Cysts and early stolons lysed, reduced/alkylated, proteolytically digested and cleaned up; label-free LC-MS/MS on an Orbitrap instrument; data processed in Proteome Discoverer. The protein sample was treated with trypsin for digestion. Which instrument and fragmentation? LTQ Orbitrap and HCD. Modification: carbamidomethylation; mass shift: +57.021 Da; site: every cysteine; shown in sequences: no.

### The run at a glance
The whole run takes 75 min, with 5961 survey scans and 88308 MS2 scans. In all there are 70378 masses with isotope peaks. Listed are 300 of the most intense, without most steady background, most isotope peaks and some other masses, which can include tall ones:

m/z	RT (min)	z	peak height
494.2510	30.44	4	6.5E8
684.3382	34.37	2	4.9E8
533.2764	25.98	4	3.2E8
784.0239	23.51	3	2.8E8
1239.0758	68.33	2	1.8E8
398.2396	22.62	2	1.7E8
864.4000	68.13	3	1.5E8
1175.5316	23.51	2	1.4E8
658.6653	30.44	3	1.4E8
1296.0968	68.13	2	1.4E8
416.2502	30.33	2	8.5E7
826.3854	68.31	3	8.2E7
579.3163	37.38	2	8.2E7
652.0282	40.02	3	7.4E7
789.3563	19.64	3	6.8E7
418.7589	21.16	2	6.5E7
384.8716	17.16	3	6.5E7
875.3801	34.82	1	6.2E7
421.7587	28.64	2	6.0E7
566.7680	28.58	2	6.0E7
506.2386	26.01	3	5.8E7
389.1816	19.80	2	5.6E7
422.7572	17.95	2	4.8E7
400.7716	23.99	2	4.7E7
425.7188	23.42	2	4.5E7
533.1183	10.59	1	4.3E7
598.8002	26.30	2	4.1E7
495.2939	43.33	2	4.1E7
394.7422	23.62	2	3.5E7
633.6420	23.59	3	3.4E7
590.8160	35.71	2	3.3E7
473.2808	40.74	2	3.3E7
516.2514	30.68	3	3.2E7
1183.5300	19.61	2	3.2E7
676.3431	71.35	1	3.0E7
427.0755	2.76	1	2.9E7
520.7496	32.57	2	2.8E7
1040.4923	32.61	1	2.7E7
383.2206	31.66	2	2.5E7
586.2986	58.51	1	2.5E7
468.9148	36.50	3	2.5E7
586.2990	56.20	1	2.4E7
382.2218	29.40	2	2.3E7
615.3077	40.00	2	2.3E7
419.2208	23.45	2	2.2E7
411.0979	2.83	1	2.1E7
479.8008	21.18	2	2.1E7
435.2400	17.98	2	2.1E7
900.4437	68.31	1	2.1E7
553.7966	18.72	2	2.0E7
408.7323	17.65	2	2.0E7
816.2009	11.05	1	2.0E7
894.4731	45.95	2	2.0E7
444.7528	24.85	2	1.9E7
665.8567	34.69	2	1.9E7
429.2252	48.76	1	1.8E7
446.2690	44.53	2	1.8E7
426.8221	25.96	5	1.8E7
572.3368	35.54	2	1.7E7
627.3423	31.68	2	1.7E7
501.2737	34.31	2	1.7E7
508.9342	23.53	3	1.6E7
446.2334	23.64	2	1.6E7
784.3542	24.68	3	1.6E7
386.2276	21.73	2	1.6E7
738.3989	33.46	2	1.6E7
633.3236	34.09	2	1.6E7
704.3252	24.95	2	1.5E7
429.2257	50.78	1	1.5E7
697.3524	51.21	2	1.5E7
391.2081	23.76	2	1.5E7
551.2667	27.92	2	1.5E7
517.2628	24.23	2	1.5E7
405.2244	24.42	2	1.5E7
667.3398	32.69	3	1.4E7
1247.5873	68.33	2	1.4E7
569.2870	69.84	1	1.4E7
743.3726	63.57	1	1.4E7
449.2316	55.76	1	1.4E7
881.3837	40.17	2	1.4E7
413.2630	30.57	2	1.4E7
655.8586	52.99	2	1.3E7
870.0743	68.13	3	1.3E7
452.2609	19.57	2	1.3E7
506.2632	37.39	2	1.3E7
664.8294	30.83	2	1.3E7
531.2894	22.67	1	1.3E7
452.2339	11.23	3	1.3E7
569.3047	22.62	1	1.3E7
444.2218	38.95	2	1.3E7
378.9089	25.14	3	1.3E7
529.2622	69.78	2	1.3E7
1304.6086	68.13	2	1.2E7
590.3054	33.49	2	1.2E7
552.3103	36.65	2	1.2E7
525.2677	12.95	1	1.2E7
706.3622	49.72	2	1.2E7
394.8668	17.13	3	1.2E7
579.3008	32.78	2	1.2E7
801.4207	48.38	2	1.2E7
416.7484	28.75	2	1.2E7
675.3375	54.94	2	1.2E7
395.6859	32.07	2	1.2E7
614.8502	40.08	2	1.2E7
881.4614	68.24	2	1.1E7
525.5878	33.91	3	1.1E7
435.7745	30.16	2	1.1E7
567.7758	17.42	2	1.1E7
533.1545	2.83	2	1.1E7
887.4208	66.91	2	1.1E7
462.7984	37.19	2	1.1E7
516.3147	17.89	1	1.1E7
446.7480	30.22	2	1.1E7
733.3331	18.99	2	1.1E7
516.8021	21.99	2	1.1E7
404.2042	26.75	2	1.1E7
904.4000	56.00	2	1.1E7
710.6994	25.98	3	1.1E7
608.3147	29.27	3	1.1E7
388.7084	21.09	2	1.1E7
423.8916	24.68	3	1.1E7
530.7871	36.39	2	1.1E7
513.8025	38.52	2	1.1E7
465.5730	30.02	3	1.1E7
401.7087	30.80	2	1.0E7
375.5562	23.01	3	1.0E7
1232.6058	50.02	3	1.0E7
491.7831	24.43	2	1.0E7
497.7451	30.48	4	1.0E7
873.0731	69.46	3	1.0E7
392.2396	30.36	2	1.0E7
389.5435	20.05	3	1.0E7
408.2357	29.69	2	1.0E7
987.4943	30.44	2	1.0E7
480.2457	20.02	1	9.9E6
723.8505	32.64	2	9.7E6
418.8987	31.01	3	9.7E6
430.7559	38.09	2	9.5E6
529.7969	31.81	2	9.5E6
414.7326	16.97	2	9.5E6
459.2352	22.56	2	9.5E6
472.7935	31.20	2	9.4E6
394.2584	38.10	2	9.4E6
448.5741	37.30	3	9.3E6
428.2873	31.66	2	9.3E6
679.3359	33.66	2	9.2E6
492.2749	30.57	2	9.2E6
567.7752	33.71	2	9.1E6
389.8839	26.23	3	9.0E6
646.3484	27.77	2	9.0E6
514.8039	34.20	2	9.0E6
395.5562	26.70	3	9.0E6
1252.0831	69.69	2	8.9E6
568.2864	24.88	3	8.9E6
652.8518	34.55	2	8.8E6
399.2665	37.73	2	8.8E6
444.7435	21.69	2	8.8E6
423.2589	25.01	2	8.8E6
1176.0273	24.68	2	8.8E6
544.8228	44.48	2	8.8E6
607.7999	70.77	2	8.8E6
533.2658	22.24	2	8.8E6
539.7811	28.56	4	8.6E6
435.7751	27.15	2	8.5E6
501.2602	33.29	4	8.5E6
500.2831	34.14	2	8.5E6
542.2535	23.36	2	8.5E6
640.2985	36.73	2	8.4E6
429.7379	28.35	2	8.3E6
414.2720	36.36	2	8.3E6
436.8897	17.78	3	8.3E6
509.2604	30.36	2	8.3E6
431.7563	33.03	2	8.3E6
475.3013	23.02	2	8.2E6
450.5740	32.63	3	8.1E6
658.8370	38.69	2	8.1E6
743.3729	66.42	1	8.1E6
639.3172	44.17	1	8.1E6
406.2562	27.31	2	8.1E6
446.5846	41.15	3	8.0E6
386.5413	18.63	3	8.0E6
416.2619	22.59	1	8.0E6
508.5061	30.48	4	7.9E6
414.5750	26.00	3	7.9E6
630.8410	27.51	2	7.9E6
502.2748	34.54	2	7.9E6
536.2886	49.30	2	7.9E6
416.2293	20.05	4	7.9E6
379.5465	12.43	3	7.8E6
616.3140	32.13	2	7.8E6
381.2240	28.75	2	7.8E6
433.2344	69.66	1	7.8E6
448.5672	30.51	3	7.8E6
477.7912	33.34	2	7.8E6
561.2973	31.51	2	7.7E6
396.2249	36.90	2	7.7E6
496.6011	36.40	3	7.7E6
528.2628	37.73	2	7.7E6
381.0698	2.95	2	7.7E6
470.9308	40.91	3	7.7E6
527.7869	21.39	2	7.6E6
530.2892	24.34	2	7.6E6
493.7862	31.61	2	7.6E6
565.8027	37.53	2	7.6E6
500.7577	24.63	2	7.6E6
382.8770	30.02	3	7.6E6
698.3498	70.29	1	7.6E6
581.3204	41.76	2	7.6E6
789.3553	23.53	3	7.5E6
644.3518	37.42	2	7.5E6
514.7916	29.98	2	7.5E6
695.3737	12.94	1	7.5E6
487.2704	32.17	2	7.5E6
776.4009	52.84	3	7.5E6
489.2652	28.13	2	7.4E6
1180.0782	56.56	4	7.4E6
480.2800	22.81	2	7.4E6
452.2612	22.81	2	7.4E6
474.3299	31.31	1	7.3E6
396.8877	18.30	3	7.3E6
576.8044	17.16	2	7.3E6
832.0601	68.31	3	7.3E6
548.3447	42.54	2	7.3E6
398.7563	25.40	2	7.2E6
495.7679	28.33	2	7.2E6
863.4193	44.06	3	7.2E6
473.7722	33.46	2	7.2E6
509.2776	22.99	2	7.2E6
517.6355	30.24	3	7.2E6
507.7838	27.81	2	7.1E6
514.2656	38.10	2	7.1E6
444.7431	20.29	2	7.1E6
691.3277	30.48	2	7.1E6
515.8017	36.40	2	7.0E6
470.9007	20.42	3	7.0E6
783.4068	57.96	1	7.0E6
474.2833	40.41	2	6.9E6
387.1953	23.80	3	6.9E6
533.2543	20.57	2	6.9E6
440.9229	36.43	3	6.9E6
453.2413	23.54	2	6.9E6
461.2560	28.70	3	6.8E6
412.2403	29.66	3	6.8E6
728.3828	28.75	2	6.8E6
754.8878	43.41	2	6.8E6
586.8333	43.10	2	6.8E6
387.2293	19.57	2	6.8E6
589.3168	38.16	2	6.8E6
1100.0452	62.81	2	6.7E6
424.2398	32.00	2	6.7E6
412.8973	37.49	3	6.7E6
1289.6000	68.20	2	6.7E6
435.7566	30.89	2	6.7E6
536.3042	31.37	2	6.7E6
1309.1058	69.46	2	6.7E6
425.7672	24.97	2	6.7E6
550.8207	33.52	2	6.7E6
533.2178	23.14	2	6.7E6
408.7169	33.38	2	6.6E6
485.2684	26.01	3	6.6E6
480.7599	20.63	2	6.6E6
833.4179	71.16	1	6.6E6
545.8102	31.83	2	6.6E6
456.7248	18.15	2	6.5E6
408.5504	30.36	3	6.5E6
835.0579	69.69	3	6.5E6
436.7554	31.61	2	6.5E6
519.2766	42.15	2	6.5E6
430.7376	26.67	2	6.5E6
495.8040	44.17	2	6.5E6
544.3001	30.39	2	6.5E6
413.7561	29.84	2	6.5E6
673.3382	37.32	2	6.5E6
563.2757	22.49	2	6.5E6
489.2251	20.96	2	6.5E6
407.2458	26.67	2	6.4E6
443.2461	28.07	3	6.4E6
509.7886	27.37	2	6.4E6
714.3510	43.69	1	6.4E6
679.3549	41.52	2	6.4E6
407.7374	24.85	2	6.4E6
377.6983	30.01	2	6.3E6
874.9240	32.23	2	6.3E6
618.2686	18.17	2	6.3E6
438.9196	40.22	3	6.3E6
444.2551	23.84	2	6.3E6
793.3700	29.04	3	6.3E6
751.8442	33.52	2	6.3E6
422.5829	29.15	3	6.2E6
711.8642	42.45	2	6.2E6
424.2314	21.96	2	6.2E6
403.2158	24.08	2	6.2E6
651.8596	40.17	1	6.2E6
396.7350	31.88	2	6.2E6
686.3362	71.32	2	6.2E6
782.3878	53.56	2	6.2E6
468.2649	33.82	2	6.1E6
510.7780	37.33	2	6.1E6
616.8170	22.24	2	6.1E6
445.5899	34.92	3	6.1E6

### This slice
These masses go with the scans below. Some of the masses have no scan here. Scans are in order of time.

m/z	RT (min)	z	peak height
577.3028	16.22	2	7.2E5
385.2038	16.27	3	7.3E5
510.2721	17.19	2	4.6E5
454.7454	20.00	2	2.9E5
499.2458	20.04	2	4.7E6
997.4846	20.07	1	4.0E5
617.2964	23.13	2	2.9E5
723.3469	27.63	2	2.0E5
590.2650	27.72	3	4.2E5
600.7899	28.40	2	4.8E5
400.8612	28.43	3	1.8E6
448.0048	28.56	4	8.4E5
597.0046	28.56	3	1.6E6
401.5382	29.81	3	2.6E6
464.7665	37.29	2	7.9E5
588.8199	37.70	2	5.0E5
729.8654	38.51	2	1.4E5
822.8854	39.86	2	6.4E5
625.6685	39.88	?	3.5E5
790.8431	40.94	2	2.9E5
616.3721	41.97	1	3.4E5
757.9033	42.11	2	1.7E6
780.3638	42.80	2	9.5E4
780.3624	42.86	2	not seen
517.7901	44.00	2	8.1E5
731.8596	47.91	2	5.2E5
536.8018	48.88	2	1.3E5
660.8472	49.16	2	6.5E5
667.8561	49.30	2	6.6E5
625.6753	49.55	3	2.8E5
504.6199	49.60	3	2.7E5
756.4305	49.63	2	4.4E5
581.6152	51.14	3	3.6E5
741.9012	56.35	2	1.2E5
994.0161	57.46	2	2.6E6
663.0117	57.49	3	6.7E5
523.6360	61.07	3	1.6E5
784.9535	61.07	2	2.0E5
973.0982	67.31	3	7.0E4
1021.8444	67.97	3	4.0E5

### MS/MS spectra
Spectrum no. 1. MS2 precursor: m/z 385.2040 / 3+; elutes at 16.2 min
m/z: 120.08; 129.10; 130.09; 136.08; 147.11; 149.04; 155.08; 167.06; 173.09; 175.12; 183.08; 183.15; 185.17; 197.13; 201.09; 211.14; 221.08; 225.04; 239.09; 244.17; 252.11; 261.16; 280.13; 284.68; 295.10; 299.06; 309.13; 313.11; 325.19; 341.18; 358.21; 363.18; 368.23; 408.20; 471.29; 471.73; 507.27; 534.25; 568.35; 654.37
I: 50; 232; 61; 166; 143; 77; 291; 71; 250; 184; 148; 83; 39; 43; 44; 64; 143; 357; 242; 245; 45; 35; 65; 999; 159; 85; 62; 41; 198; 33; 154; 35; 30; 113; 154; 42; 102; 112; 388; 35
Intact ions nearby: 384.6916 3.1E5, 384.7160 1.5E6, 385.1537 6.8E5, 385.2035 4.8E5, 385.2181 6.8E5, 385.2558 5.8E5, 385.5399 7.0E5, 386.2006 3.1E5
Leading candidate: NHGVVLSDANK
Confidence in the match: high, 90%
Other candidates: none close
Annotated peaks: 129.10: y1-H2O; 130.09: y1-NH3; 147.11: y1; 252.11: b2; 261.16: y2; 309.13: b3; 408.20: b4; 507.27: b5; 534.25: y5

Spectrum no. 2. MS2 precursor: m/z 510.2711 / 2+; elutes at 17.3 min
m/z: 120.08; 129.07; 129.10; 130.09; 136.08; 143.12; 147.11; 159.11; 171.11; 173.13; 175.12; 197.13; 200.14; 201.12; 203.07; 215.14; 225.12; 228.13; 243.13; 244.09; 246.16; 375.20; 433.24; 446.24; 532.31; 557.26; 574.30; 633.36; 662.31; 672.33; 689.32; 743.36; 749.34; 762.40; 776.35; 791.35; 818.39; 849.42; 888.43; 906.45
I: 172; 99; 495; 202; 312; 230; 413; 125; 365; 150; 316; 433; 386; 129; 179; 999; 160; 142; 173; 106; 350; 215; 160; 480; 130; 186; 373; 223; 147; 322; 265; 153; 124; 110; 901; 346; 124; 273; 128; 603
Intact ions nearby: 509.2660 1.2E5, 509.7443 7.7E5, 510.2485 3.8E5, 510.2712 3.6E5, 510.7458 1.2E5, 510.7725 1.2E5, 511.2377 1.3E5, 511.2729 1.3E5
Leading candidate: IGSETVANTK
Confidence in the match: very high, 99%
Other candidates: none close
Annotated peaks: 129.10: y1-H2O; 130.09: y1-NH3; 143.12: a2; 147.11: y1; 171.11: b2; 433.24: y4; 532.31: y5; 633.36: y6; 762.40: y7; 849.42: y8; 888.43: y9-H2O; 906.45: y9
Another precursor seems to contribute: ELSDQAEAR [z=2] - 175.12: y1; 243.13: b2; 246.16: y2; 375.20: y3; 446.24: y4; 574.30: y5; 689.32: y6; 776.35: y7

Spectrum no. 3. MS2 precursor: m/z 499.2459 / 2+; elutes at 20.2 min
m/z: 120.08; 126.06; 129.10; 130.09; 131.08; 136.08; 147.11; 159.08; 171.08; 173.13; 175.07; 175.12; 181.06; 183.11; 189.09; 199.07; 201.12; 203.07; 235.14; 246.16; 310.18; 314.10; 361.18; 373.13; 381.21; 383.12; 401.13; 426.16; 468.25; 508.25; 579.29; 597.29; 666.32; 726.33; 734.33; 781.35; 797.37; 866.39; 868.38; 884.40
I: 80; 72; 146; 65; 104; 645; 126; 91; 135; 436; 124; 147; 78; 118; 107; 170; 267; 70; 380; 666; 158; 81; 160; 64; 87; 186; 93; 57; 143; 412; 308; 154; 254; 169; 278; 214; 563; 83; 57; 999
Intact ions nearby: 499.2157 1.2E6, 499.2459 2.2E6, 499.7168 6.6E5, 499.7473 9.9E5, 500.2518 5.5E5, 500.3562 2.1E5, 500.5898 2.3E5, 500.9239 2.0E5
Leading candidate: ISAEESAYK
Confidence in the match: very high, 99%
Other candidates: none close
Annotated peaks: 129.10: y1-H2O; 130.09: y1-NH3; 131.08: int(SA-CO); 136.08: immonium Y; 147.11: y1; 159.08: int(SA); 173.13: a2; 183.11: b2-H2O; 201.12: b2; 310.18: y2; 381.21: y3; 468.25: y4; 597.29: y5; 726.33: y6; 797.37: y7; 866.39: y8-H2O; 884.40: y8

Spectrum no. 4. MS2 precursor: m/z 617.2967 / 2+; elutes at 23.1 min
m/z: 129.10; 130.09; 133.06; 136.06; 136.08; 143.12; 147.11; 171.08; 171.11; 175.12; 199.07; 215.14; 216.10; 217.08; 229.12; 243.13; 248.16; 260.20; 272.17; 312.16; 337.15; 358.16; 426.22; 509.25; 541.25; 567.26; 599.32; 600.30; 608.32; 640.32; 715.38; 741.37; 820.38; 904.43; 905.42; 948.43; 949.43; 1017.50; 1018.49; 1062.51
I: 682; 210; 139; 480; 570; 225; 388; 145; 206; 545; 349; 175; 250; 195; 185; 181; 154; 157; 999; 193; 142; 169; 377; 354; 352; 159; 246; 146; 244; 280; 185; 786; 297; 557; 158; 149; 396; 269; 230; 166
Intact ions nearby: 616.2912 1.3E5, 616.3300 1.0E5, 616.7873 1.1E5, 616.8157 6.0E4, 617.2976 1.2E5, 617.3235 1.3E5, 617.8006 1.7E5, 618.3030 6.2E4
Leading candidate: ESIYTVDGGHR
Confidence in the match: low, 50%
Other candidates: ESLYTVDGGHR - low, 50%
I/L variants: identical fragment masses.
Annotated peaks, assuming the first: 136.08: immonium Y; 175.12: y1; 199.07: b2-H2O; 217.08: b2; 312.16: b3-H2O; 426.22: y4; 541.25: y5; 640.32: y6; 741.37: y7; 904.43: y8; 1017.50: y9

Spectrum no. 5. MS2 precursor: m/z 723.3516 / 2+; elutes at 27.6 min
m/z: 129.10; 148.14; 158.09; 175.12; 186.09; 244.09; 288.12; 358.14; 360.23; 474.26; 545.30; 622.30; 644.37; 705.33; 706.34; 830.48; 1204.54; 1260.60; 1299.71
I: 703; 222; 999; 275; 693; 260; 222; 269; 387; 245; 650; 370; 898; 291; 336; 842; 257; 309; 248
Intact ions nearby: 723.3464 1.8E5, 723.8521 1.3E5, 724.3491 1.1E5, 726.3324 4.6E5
Leading candidate: NAGDEESVVANNVK
Confidence in the match: very high, 99%
Other candidates: none close
Annotated peaks: 129.10: y1-H2O; 158.09: a2; 186.09: b2; 244.09: int(AGD); 358.14: b4; 360.23: y3; 474.26: y4; 545.30: y5; 622.30: y12-NH3++; 644.37: y6; 830.48: y8; 1260.60: y12

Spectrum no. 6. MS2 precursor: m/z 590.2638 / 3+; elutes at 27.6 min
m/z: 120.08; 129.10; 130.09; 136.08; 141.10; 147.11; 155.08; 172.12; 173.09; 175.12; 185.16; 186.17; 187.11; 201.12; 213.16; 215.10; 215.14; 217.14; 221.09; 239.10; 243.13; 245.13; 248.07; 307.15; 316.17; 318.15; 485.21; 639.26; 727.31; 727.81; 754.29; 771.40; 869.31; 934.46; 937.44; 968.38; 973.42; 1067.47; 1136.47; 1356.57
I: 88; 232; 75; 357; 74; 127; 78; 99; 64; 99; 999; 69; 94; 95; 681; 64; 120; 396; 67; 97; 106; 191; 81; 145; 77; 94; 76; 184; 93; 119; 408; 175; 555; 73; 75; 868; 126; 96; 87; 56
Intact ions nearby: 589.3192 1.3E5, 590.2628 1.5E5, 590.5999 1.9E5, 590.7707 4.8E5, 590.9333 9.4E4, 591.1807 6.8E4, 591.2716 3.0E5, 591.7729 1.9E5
Leading candidate: MLAPGYYSQECNAHK
Confidence in the match: high, 90%
Other candidates: none close
Annotated peaks: 129.10: y1-H2O; 130.09: y1-NH3; 136.08: immonium Y; 147.11: y1; 217.14: a2; 245.13: b2; 316.17: b3; 318.15: int(PGY); 485.21: y12+++; 727.31: y12++; 727.81: y12++ isotope; 973.42: y8; 1356.57: y11

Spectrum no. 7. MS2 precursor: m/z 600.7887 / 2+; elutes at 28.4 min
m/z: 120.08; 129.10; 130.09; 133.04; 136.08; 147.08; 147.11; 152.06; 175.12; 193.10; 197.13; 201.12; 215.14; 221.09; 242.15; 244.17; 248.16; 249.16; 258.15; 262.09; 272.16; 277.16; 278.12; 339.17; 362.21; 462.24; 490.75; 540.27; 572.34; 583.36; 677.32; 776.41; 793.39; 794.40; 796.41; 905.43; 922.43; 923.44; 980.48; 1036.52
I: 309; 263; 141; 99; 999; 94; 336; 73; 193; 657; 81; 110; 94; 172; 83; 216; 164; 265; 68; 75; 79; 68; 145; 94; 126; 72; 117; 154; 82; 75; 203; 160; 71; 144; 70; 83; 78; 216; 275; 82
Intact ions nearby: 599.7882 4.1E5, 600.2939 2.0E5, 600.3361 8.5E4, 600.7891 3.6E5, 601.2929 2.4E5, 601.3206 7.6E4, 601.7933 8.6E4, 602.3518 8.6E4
Leading candidate: GYGFVHYETK
Confidence in the match: very high, 99%
Other candidates: none close
Annotated peaks: 120.08: immonium F; 129.10: y1-H2O; 130.09: y1-NH3; 136.08: immonium Y; 147.11: y1; 193.10: a2; 221.09: b2; 248.16: y2; 278.12: b3; 339.17: y5++; 462.24: y7++; 490.75: y8++; 540.27: y4; 677.32: y5; 776.41: y6; 980.48: y8

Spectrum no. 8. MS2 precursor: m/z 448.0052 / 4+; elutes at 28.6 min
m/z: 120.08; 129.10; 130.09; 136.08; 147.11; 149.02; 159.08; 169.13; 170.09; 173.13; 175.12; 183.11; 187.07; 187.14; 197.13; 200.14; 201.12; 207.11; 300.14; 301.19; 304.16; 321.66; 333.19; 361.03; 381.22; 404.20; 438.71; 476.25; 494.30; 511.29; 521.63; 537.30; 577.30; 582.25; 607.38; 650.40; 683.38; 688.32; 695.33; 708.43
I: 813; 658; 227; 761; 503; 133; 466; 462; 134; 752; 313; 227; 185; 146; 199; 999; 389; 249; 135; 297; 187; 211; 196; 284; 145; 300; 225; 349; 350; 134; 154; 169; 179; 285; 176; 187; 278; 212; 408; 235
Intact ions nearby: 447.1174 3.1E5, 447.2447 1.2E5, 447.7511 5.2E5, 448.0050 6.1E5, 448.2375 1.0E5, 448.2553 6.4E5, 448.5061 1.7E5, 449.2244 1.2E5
Leading candidate: NIPVGSTVHNVELKPGK
Confidence in the match: high, 90%
Other candidates: none close
Annotated peaks: 129.10: y1-H2O; 130.09: y1-NH3; 147.11: y1; 200.14: a2; 301.19: y3; 511.29: y9++; 683.38: y13++

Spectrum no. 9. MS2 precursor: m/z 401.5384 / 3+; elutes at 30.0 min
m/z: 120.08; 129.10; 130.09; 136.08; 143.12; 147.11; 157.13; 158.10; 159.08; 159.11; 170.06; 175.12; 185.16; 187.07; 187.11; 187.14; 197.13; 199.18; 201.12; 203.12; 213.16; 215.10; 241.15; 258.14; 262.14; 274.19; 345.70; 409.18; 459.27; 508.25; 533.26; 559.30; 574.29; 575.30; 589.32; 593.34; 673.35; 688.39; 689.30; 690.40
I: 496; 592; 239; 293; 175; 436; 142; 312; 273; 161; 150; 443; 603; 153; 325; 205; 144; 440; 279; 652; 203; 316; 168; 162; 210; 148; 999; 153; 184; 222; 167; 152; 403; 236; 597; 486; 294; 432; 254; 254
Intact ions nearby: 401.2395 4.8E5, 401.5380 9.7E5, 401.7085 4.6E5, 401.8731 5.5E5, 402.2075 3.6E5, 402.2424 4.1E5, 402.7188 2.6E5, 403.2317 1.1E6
Leading candidate: MVDALNFHQK
Confidence in the match: high, 90%
Other candidates: none close
Annotated peaks: 120.08: immonium F; 129.10: y1-H2O; 130.09: y1-NH3; 147.11: y1; 203.12: a2; 258.14: y2-NH3; 559.30: y4; 673.35: y5

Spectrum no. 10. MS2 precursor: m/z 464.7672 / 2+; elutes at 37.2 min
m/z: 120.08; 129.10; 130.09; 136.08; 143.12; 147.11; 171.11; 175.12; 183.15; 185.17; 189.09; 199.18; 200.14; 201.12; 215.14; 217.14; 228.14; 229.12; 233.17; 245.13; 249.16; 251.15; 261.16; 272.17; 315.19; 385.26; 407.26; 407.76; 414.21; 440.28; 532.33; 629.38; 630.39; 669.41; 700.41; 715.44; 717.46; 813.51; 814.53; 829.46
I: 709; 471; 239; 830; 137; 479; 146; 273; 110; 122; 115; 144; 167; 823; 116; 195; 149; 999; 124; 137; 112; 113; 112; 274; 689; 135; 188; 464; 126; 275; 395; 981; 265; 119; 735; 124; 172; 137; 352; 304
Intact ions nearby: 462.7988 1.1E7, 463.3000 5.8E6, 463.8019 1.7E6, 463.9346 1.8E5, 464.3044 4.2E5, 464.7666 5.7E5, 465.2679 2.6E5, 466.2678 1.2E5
Leading candidate: none found

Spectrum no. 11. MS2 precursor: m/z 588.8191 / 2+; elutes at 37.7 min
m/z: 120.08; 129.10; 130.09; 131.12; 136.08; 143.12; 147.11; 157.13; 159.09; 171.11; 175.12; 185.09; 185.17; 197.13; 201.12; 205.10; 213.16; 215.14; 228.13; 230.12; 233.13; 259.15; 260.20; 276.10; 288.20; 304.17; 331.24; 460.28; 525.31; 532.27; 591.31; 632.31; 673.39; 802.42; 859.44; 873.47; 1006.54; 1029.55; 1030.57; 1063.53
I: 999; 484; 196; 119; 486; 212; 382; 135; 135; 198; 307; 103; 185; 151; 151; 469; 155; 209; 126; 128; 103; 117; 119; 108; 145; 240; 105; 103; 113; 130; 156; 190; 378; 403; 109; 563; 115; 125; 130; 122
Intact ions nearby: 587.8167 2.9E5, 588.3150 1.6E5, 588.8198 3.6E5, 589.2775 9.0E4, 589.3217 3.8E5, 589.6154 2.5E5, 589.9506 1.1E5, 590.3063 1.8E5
Leading candidate: FGVAEGGVEALK
Confidence in the match: very high, 99%
Other candidates: none close
Annotated peaks: 120.08: immonium F; 129.10: y1-H2O; 130.09: y1-NH3; 143.12: int(VA-CO); 147.11: y1; 171.11: int(VA); 205.10: b2; 228.13: int(GVA); 260.20: y2; 304.17: b3; 331.24: y3; 460.28: y4; 673.39: y7; 802.42: y8; 873.47: y9; 1029.55: y11

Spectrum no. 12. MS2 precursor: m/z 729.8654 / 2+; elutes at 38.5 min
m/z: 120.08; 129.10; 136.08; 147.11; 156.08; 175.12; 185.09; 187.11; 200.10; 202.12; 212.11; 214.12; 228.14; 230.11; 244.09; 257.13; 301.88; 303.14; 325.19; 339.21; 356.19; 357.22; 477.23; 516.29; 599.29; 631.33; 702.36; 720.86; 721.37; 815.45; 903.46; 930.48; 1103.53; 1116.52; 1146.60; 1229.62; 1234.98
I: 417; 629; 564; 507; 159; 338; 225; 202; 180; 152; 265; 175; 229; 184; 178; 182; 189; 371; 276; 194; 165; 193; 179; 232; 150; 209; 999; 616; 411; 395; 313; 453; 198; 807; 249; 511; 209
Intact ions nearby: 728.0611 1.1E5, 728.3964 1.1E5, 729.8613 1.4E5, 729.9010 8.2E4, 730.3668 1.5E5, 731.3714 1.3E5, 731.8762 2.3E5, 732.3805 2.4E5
Leading candidate: QTLGEDLADNGGLR
Confidence in the match: very high, 99%
Other candidates: none close
Annotated peaks: 175.12: y1; 202.12: a2; 212.11: b2-H2O; 228.14: int(GGL); 230.11: b2; 325.19: b3-H2O; 516.29: y5; 631.33: y6; 702.36: y7; 720.86: precursor-H2O++; 815.45: y8; 930.48: y9; 1116.52: y11; 1229.62: y12

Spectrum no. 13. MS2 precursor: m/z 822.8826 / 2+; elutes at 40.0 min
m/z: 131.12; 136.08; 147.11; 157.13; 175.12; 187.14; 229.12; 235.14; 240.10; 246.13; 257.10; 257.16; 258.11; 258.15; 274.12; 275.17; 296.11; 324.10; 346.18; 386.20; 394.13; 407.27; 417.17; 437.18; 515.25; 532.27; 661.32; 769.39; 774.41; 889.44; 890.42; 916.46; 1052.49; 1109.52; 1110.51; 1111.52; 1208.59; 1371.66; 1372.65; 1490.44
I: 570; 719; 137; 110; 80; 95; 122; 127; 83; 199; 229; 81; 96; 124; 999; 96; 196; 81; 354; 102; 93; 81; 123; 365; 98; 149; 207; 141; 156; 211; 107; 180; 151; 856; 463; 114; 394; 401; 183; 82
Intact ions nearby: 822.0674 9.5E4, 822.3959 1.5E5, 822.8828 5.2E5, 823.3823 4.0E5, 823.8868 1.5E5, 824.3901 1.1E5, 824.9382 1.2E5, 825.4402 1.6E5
Leading candidate: LCYVGYN[Deamidated]IEQEQK
Confidence in the match: very high, 99%
Other candidates: none close
Annotated peaks: 136.08: immonium Y; 147.11: y1; 229.12: int(N[Deamidated]I); 240.10: int(EQ-H2O); 246.13: a2; 257.16: y2-H2O; 258.11: int(EQ); 258.15: y2-NH3; 274.12: b2; 275.17: y2; 296.11: int(CY-CO); 324.10: int(CY); 386.20: y3-H2O; 437.18: b3; 515.25: y4-NH3; 532.27: y4; 661.32: y5; 774.41: y6; 889.44: y7; 1052.49: y8; 1109.52: y9; 1208.59: y10; 1371.66: y11

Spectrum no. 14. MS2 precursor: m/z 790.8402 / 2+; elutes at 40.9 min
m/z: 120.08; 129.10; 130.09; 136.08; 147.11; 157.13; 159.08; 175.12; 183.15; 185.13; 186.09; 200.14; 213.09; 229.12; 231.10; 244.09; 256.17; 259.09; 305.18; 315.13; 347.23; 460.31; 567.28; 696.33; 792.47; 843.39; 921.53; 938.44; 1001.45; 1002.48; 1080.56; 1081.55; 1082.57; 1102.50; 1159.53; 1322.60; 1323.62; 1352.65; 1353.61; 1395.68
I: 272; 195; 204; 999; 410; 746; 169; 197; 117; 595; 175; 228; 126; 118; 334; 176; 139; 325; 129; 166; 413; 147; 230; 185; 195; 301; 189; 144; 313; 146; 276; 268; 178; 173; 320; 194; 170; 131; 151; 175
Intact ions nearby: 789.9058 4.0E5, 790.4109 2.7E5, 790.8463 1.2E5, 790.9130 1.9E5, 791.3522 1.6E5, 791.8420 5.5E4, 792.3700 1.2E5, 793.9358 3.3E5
Leading candidate: unknown

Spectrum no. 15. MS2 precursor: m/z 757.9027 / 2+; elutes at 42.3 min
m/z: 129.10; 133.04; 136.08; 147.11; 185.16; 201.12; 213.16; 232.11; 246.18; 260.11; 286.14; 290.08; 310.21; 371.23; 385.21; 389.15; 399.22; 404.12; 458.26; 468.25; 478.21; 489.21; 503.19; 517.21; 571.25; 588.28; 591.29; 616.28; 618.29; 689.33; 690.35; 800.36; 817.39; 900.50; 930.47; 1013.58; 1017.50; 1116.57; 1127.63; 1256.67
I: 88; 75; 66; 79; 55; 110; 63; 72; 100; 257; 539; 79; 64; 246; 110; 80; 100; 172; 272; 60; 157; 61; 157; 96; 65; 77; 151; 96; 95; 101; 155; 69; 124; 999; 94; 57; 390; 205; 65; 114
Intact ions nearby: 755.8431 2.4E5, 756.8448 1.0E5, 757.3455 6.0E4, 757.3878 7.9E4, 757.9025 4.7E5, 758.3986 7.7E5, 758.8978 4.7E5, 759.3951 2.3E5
Leading candidate: VCKNIPIVLCGNK
Confidence in the match: high, 90%
Other candidates: none close
Annotated peaks: 129.10: y1-H2O; 133.04: immonium C(cam); 147.11: y1; 232.11: a2; 260.11: b2; 310.21: int(PIV); 478.21: y4; 591.29: y5; 690.35: y6; 900.50: y8; 1013.58: y9; 1127.63: y10

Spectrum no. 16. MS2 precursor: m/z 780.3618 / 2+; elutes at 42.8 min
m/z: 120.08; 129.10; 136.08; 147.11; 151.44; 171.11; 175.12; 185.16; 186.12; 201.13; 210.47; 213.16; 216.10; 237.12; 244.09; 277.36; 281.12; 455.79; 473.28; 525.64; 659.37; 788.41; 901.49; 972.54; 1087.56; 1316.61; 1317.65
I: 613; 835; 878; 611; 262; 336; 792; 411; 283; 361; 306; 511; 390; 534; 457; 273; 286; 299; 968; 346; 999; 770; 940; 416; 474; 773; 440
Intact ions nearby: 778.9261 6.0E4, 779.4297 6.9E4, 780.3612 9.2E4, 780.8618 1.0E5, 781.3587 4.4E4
Leading candidate: NENDDALEWGIQR
Confidence in the match: very high, 99%
Other candidates: none close
Annotated peaks: 171.11: int(GI); 175.12: y1; 216.10: a2; 244.09: b2; 473.28: y4; 659.37: y5; 788.41: y6; 901.49: y7; 972.54: y8; 1087.56: y9; 1316.61: y11

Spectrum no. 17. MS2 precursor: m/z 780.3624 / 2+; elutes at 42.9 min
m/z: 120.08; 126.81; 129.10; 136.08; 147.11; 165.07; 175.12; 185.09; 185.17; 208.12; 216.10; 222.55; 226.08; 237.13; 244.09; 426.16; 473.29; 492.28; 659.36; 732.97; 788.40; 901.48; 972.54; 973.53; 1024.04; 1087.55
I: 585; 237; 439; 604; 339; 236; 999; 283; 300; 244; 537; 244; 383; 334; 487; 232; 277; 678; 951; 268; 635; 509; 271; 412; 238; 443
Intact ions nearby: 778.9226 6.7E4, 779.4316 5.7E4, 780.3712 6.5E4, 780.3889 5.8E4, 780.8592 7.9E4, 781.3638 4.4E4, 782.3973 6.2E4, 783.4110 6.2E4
Same precursor as scan 16 and at about the same time. The peaks in common include that scan's b2, y1, y4, y5, y6, y7, y8 and y9.
Leading candidate: NENDDALEWGIQR
Confidence in the match: very high, 99%
Other candidates: none close
Annotated peaks: 175.12: y1; 216.10: a2; 226.08: b2-H2O; 244.09: b2; 473.29: y4; 659.36: y5; 788.40: y6; 901.48: y7; 972.54: y8; 1087.55: y9

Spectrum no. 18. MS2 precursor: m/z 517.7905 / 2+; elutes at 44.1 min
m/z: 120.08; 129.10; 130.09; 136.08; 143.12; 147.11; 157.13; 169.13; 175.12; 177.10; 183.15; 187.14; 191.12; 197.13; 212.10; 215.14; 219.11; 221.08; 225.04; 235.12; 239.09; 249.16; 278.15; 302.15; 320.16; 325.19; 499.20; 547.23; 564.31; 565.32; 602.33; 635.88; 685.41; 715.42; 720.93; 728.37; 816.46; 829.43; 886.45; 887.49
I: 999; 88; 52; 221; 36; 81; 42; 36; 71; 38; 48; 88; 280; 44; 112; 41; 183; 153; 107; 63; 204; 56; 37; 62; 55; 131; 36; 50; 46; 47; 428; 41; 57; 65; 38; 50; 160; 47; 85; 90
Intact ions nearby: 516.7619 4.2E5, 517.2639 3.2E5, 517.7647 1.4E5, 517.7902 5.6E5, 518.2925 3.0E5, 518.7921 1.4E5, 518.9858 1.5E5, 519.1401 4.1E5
Leading candidate: FATLPNIMK
Confidence in the match: very high, 99%
Other candidates: none close
Annotated peaks: 120.08: immonium F; 129.10: y1-H2O; 130.09: y1-NH3; 147.11: y1; 187.14: int(TL-CO); 191.12: a2; 197.13: int(TL-H2O); 212.10: int(PN); 215.14: int(TL); 219.11: b2; 278.15: y2; 302.15: b3-H2O; 320.16: b3; 325.19: int(LPN); 602.33: y5; 715.42: y6; 816.46: y7

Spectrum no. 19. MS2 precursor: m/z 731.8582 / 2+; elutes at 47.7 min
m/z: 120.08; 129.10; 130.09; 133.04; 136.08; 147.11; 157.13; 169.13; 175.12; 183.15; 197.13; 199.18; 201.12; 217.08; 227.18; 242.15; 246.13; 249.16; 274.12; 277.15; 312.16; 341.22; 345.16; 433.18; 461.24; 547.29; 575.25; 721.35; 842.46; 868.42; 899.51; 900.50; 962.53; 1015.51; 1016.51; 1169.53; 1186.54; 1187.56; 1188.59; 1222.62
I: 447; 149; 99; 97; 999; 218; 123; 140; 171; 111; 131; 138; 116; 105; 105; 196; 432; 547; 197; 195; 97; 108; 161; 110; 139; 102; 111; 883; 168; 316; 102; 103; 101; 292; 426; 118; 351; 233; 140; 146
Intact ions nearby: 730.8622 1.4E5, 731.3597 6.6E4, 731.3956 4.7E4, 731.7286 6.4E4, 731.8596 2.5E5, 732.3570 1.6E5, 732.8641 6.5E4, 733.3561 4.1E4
Leading candidate: IYGNFFPYGDAAK
Confidence in the match: very high, 99%
Other candidates: none close
Annotated peaks: 120.08: immonium F; 129.10: y1-H2O; 130.09: y1-NH3; 136.08: immonium Y; 147.11: y1; 201.12: y2-NH3; 249.16: a2; 277.15: b2; 433.18: int(PYGD); 461.24: y5; 575.25: int(PYGDAA); 721.35: y7; 868.42: y8; 1169.53: y11-NH3

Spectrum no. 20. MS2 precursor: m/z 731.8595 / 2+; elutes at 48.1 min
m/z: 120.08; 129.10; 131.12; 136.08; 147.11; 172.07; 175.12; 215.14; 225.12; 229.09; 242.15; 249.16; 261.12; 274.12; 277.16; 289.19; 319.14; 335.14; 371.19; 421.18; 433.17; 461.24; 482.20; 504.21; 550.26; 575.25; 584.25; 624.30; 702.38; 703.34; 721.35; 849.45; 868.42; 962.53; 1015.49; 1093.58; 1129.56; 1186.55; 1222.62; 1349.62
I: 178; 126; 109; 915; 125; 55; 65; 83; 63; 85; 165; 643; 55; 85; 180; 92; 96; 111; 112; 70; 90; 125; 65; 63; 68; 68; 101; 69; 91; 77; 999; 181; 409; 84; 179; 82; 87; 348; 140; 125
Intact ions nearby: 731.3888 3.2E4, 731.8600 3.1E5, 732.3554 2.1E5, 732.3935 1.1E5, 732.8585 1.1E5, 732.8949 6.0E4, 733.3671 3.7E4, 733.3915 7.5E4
The same precursor as scan 19 and at about the same time. The peaks in common include that scan's b2, y1, y5, y7 and y8.
Leading candidate: IYGNFFPYGDAAK
Confidence in the match: very high, 99%
Other candidates: none close
Annotated peaks: 120.08: immonium F; 129.10: y1-H2O; 136.08: immonium Y; 147.11: y1; 172.07: int(GN); 249.16: a2; 261.12: int(PY); 277.16: b2; 289.19: y3; 319.14: int(GNF); 335.14: int(YGN); 433.17: int(PYGD); 461.24: y5; 504.21: int(PYGDA); 575.25: int(PYGDAA); 624.30: y6; 703.34: y7-H2O; 721.35: y7; 868.42: y8; 1015.49: y9; 1186.55: y11; 1349.62: y12

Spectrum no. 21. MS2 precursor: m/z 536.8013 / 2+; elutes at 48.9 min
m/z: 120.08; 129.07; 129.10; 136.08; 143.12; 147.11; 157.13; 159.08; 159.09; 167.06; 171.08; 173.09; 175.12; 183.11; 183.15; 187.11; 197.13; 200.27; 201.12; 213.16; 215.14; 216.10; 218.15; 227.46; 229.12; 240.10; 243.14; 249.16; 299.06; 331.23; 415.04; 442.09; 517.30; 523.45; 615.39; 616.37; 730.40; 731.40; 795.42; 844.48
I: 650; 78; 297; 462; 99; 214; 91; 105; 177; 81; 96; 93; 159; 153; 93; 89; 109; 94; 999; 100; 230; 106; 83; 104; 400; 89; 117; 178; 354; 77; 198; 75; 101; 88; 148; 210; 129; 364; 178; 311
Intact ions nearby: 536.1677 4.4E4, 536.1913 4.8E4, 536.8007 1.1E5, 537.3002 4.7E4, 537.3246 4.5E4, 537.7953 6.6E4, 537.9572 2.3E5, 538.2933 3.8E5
Leading candidate: DILDVGELAK
Confidence in the match: very high, 98%
Other candidates: none close
Annotated peaks: 129.10: y1-H2O; 147.11: y1; 201.12: a2; 218.15: y2; 229.12: b2; 331.23: y3; 517.30: y5; 616.37: y6; 731.40: y7; 844.48: y8

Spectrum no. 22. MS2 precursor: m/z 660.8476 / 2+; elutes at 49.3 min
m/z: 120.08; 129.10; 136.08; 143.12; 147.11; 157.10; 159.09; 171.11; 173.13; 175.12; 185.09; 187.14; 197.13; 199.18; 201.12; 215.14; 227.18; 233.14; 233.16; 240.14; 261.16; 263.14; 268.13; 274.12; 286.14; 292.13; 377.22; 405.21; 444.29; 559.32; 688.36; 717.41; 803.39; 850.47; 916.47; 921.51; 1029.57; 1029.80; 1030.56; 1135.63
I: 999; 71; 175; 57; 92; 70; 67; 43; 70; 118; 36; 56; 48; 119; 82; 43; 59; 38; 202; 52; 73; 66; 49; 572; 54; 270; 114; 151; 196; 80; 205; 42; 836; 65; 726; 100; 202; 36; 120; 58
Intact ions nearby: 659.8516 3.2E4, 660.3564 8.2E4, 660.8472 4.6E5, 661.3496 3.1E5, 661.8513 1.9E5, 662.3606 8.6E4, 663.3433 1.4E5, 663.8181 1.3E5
Leading candidate: GSFLIDEDGLVR
Confidence in the match: very high, 99%
Other candidates: none close
Annotated peaks: 120.08: immonium F; 143.12: int(GL-CO); 171.11: int(GL); 175.12: y1; 199.18: int(LI-CO); 227.18: int(LI); 233.16: int(FL-CO); 261.16: int(FL); 274.12: b3-H2O; 286.14: int(DGL); 292.13: b3; 377.22: a4; 405.21: b4; 444.29: y4; 559.32: y5; 688.36: y6; 803.39: y7; 916.47: y8; 1029.57: y9

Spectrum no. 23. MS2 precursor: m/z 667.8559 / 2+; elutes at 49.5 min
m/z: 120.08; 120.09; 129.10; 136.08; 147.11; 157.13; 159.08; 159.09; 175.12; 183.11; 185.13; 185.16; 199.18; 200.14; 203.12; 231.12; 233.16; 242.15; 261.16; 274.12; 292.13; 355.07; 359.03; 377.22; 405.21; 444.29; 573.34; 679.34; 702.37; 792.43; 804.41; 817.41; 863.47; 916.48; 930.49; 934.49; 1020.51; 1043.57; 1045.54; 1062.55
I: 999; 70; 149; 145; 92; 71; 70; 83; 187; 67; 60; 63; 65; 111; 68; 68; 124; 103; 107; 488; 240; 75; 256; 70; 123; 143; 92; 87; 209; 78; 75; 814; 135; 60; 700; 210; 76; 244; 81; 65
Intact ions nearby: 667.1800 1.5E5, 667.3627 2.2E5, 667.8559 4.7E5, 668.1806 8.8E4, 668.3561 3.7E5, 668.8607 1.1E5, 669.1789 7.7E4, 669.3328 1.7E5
Leading candidate: none found

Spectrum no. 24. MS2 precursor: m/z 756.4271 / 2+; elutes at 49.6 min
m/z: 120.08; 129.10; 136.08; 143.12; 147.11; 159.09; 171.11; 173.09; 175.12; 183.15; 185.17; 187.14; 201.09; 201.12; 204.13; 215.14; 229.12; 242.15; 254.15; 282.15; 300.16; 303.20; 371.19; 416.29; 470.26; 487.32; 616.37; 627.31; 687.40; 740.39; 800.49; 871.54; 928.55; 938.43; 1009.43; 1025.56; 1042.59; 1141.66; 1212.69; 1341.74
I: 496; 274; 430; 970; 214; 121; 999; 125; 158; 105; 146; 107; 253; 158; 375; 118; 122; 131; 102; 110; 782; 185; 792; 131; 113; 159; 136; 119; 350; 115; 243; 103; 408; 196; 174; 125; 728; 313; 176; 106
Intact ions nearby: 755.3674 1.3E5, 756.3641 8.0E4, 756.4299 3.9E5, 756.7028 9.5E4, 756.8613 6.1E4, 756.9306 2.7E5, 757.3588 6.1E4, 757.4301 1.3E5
Leading candidate: AVEAVNGAIAEALVGK
Confidence in the match: very high, 99%
Other candidates: none close
Annotated peaks: 129.10: y1-H2O; 143.12: a2; 147.11: y1; 171.11: b2; 173.09: int(EA-CO); 201.09: int(EA); 201.12: int(VE-CO); 204.13: y2; 229.12: int(VE); 242.15: int(GAI); 282.15: b3-H2O; 300.16: b3; 303.20: y3; 371.19: b4; 416.29: y4; 470.26: b5; 487.32: y5; 616.37: y6; 687.40: y7; 800.49: y8; 928.55: y10; 1025.56: y11-NH3; 1042.59: y11; 1141.66: y12; 1212.69: y13; 1341.74: y14

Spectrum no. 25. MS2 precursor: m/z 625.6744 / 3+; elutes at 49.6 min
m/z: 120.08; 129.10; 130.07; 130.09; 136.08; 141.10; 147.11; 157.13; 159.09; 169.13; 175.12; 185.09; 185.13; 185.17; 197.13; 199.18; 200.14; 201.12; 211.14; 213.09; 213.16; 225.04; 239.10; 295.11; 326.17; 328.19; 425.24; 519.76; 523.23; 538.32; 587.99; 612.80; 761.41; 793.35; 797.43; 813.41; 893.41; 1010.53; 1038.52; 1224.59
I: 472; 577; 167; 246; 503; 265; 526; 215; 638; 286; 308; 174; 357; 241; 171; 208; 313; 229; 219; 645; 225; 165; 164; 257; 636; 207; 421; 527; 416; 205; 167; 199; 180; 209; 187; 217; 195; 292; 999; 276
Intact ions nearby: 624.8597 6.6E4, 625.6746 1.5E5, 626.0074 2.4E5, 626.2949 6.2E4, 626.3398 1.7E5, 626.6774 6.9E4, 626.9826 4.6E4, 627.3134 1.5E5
Leading candidate: IPDIVIWPQSHDEVVK
Confidence in the match: high, 90%
Other candidates: none close
Annotated peaks: 129.10: y1-H2O; 130.09: y1-NH3; 147.11: y1; 159.09: immonium W; 211.14: b2; 326.17: b3; 425.24: int(PDIV); 519.76: y9++; 538.32: b5; 612.80: y10++; 813.41: y7; 1038.52: y9; 1224.59: y10

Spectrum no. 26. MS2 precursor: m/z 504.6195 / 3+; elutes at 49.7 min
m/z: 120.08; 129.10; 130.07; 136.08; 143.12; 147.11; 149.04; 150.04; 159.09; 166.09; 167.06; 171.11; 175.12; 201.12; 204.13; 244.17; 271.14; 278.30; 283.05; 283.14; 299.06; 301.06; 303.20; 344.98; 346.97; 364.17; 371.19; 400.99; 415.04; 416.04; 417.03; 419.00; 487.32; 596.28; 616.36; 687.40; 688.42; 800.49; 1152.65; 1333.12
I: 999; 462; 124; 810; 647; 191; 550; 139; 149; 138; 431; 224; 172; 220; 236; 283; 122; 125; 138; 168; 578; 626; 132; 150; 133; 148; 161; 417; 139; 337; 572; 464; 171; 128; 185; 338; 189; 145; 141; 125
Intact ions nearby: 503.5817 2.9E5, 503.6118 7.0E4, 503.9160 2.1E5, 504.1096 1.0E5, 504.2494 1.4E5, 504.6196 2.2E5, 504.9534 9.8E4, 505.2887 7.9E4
Same neutral mass as scan 24, in a different charge state and at about the same time. The peaks in common include scan 24's b4, y1, y2, y3, y5, y6, y7 and y8.
Leading candidate: AVEAVNGAIAEALVGK
Confidence in the match: very high, 99%
Other candidates: none close
Annotated peaks: 129.10: y1-H2O; 143.12: a2; 147.11: y1; 171.11: b2; 204.13: y2; 244.17: y5++; 271.14: int(VNG); 303.20: y3; 371.19: b4; 487.32: y5; 616.36: y6; 687.40: y7; 800.49: y8

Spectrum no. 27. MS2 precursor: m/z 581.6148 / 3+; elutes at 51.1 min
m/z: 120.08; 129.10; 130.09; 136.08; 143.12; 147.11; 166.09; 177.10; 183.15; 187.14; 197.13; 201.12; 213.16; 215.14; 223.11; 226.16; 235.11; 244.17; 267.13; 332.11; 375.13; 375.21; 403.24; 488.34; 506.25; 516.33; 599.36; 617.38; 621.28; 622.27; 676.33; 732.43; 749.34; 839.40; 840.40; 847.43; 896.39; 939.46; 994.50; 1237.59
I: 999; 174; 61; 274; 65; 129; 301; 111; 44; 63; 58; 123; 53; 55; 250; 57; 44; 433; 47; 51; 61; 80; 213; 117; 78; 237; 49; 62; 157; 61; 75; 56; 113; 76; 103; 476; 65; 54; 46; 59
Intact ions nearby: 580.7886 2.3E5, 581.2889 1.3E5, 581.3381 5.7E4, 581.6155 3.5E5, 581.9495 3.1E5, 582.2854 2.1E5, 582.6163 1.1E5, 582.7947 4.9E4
Leading candidate: RVFITDDFQDMMPK
Confidence in the match: very high, 99%
Other candidates: none close
Annotated peaks: 120.08: b2-NH3++; 129.10: y1-H2O; 130.09: y1-NH3; 147.11: y1; 187.14: int(IT-CO); 197.13: int(IT-H2O); 215.14: int(IT); 226.16: y2-H2O; 244.17: y2; 375.13: int(QDM); 375.21: y3; 403.24: b3; 488.34: a4; 506.25: y4; 516.33: b4; 599.36: b5-H2O; 617.38: b5; 621.28: y5; 749.34: y6; 847.43: b7; 896.39: y7; 994.50: b8; 1237.59: b10

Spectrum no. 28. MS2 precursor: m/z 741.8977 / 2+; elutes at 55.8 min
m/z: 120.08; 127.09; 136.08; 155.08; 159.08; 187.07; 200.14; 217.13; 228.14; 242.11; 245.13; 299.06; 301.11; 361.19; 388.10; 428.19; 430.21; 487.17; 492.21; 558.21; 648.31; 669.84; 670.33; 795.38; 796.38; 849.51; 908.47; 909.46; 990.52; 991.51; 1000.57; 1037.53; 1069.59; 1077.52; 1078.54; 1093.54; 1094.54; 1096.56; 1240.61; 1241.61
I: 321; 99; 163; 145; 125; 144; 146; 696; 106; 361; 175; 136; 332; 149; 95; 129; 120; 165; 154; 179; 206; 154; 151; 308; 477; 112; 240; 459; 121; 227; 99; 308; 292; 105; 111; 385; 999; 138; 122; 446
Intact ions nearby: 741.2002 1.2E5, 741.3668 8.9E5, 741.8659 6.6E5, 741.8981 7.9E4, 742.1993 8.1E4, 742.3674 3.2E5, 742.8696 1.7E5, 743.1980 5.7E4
Leading candidate: none found

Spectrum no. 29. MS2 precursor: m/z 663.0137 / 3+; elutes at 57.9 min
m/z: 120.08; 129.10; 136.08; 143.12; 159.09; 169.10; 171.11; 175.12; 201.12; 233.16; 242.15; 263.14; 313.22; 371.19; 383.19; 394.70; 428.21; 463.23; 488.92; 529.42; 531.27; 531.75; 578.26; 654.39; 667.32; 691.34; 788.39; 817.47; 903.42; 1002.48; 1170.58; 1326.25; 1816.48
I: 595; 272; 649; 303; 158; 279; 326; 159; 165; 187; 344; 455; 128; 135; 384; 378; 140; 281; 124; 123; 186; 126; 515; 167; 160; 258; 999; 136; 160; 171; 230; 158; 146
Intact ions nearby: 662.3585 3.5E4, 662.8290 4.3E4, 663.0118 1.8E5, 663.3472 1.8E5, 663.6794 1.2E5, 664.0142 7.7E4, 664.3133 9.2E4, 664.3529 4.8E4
Leading candidate: GIAELGIYPAVDPLDSNSR
Confidence in the match: very high, 99%
Other candidates: none close
Annotated peaks: 136.08: immonium Y; 143.12: a2; 169.10: int(PA); 171.11: b2; 175.12: y1; 242.15: b3; 371.19: b4; 394.70: y7++; 463.23: y4; 578.26: y5; 654.39: b7; 667.32: y12++; 691.34: y6; 788.39: y7; 903.42: y8; 1002.48: y9; 1170.58: y11

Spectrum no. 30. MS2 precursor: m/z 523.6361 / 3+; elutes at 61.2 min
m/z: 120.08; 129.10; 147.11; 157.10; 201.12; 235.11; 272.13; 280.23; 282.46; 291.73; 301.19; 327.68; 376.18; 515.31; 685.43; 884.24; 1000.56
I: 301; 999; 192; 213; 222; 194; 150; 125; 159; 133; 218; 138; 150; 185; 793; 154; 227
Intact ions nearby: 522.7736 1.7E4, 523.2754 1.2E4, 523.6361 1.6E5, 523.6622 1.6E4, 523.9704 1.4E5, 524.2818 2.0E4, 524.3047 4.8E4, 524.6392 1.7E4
Leading candidate: GVDLLADTVAVTLGPK
Confidence in the match: high, 90%
Other candidates: none close
Annotated peaks: 129.10: a2; 147.11: y1; 157.10: b2; 201.12: int(TV); 272.13: b3; 301.19: y3; 515.31: y5; 685.43: y7; 1000.56: y10

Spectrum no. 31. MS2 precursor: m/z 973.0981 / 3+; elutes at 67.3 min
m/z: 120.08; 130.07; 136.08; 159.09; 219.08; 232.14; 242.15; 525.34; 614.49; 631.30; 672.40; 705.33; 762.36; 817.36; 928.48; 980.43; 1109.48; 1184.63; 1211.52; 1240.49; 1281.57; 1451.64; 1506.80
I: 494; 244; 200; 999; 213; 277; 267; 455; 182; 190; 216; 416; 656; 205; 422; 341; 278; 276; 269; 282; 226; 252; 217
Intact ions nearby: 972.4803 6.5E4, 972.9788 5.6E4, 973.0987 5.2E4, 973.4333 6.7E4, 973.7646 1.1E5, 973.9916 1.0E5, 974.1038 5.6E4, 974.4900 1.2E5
Leading candidate: TPEYDDLFSGDPIWATESMGGMGLDGR
Confidence in the match: high, 90%
Other candidates: none close
Annotated peaks: 120.08: immonium F; 136.08: immonium Y; 159.09: immonium W; 219.08: int(SM); 232.14: y2; 631.30: y6-NH3; 705.33: y7; 762.36: y8; 980.43: y10; 1109.48: y11; 1281.57: y13

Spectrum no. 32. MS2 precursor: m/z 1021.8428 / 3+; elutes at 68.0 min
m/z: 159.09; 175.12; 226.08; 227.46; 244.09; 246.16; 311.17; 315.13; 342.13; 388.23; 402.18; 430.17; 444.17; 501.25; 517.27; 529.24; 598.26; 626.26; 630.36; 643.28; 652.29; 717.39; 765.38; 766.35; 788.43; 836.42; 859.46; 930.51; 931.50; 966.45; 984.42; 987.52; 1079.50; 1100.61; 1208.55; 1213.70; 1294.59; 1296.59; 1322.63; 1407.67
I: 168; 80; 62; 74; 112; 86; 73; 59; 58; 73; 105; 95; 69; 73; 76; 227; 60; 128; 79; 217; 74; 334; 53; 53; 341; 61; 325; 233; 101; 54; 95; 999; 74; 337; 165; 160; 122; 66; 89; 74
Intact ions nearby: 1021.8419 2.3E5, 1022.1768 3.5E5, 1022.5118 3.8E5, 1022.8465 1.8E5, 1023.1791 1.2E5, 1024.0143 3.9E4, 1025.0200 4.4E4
Leading candidate: GADWVNPEDPNVIAENELLGAAASIEAAAR
Confidence in the match: very high, 99%
Other candidates: none close
Annotated peaks: 159.09: immonium W; 175.12: y1; 226.08: b3-H2O; 244.09: b3; 246.16: y2; 311.17: int(VNP); 315.13: int(AEN); 342.13: int(PED); 388.23: y4; 402.18: a4; 430.17: b4; 501.25: a5; 517.27: y5; 529.24: b5; 626.26: b6-NH3; 630.36: y6; 643.28: b6; 717.39: y7; 788.43: y8; 859.46: y9; 930.51: y10; 984.42: b9; 987.52: y11; 1100.61: y12; 1213.70: y13; 1294.59: b12; 1407.67: b13

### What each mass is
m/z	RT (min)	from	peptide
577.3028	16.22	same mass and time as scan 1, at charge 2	NHGVVLSDANK
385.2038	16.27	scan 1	NHGVVLSDANK
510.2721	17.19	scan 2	IGSETVANTK
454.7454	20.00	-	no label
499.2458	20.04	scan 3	ISAEESAYK
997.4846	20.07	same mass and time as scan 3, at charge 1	ISAEESAYK
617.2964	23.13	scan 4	ESIYTVDGGHR (I or L uncertain)
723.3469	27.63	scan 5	NAGDEESVVANNVK
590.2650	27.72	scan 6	MLAPGYYSQECNAHK
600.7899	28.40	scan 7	GYGFVHYETK
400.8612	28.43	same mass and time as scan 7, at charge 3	GYGFVHYETK
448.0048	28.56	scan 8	NIPVGSTVHNVELKPGK
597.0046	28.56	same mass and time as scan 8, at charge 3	NIPVGSTVHNVELKPGK
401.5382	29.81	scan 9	MVDALNFHQK
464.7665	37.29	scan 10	no label
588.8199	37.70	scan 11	FGVAEGGVEALK
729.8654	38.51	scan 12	QTLGEDLADNGGLR
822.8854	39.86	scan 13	LCYVGYN[Deamidated]IEQEQK
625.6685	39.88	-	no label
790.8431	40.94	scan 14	no label
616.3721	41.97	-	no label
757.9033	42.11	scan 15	VCKNIPIVLCGNK
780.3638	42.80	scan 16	NENDDALEWGIQR
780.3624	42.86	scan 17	NENDDALEWGIQR
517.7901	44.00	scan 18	FATLPNIMK
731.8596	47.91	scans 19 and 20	IYGNFFPYGDAAK
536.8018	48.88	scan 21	DILDVGELAK
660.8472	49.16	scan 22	GSFLIDEDGLVR
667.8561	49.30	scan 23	no label
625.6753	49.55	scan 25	IPDIVIWPQSHDEVVK
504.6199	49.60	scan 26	AVEAVNGAIAEALVGK
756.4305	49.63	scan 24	AVEAVNGAIAEALVGK
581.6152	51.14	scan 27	RVFITDDFQDMMPK
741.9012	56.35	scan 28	no label
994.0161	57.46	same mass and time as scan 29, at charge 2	GIAELGIYPAVDPLDSNSR
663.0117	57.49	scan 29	GIAELGIYPAVDPLDSNSR
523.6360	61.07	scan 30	GVDLLADTVAVTLGPK
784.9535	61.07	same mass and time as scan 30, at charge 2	GVDLLADTVAVTLGPK
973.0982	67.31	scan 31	TPEYDDLFSGDPIWATESMGGMGLDGR
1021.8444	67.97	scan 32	GADWVNPEDPNVIAENELLGAAASIEAAAR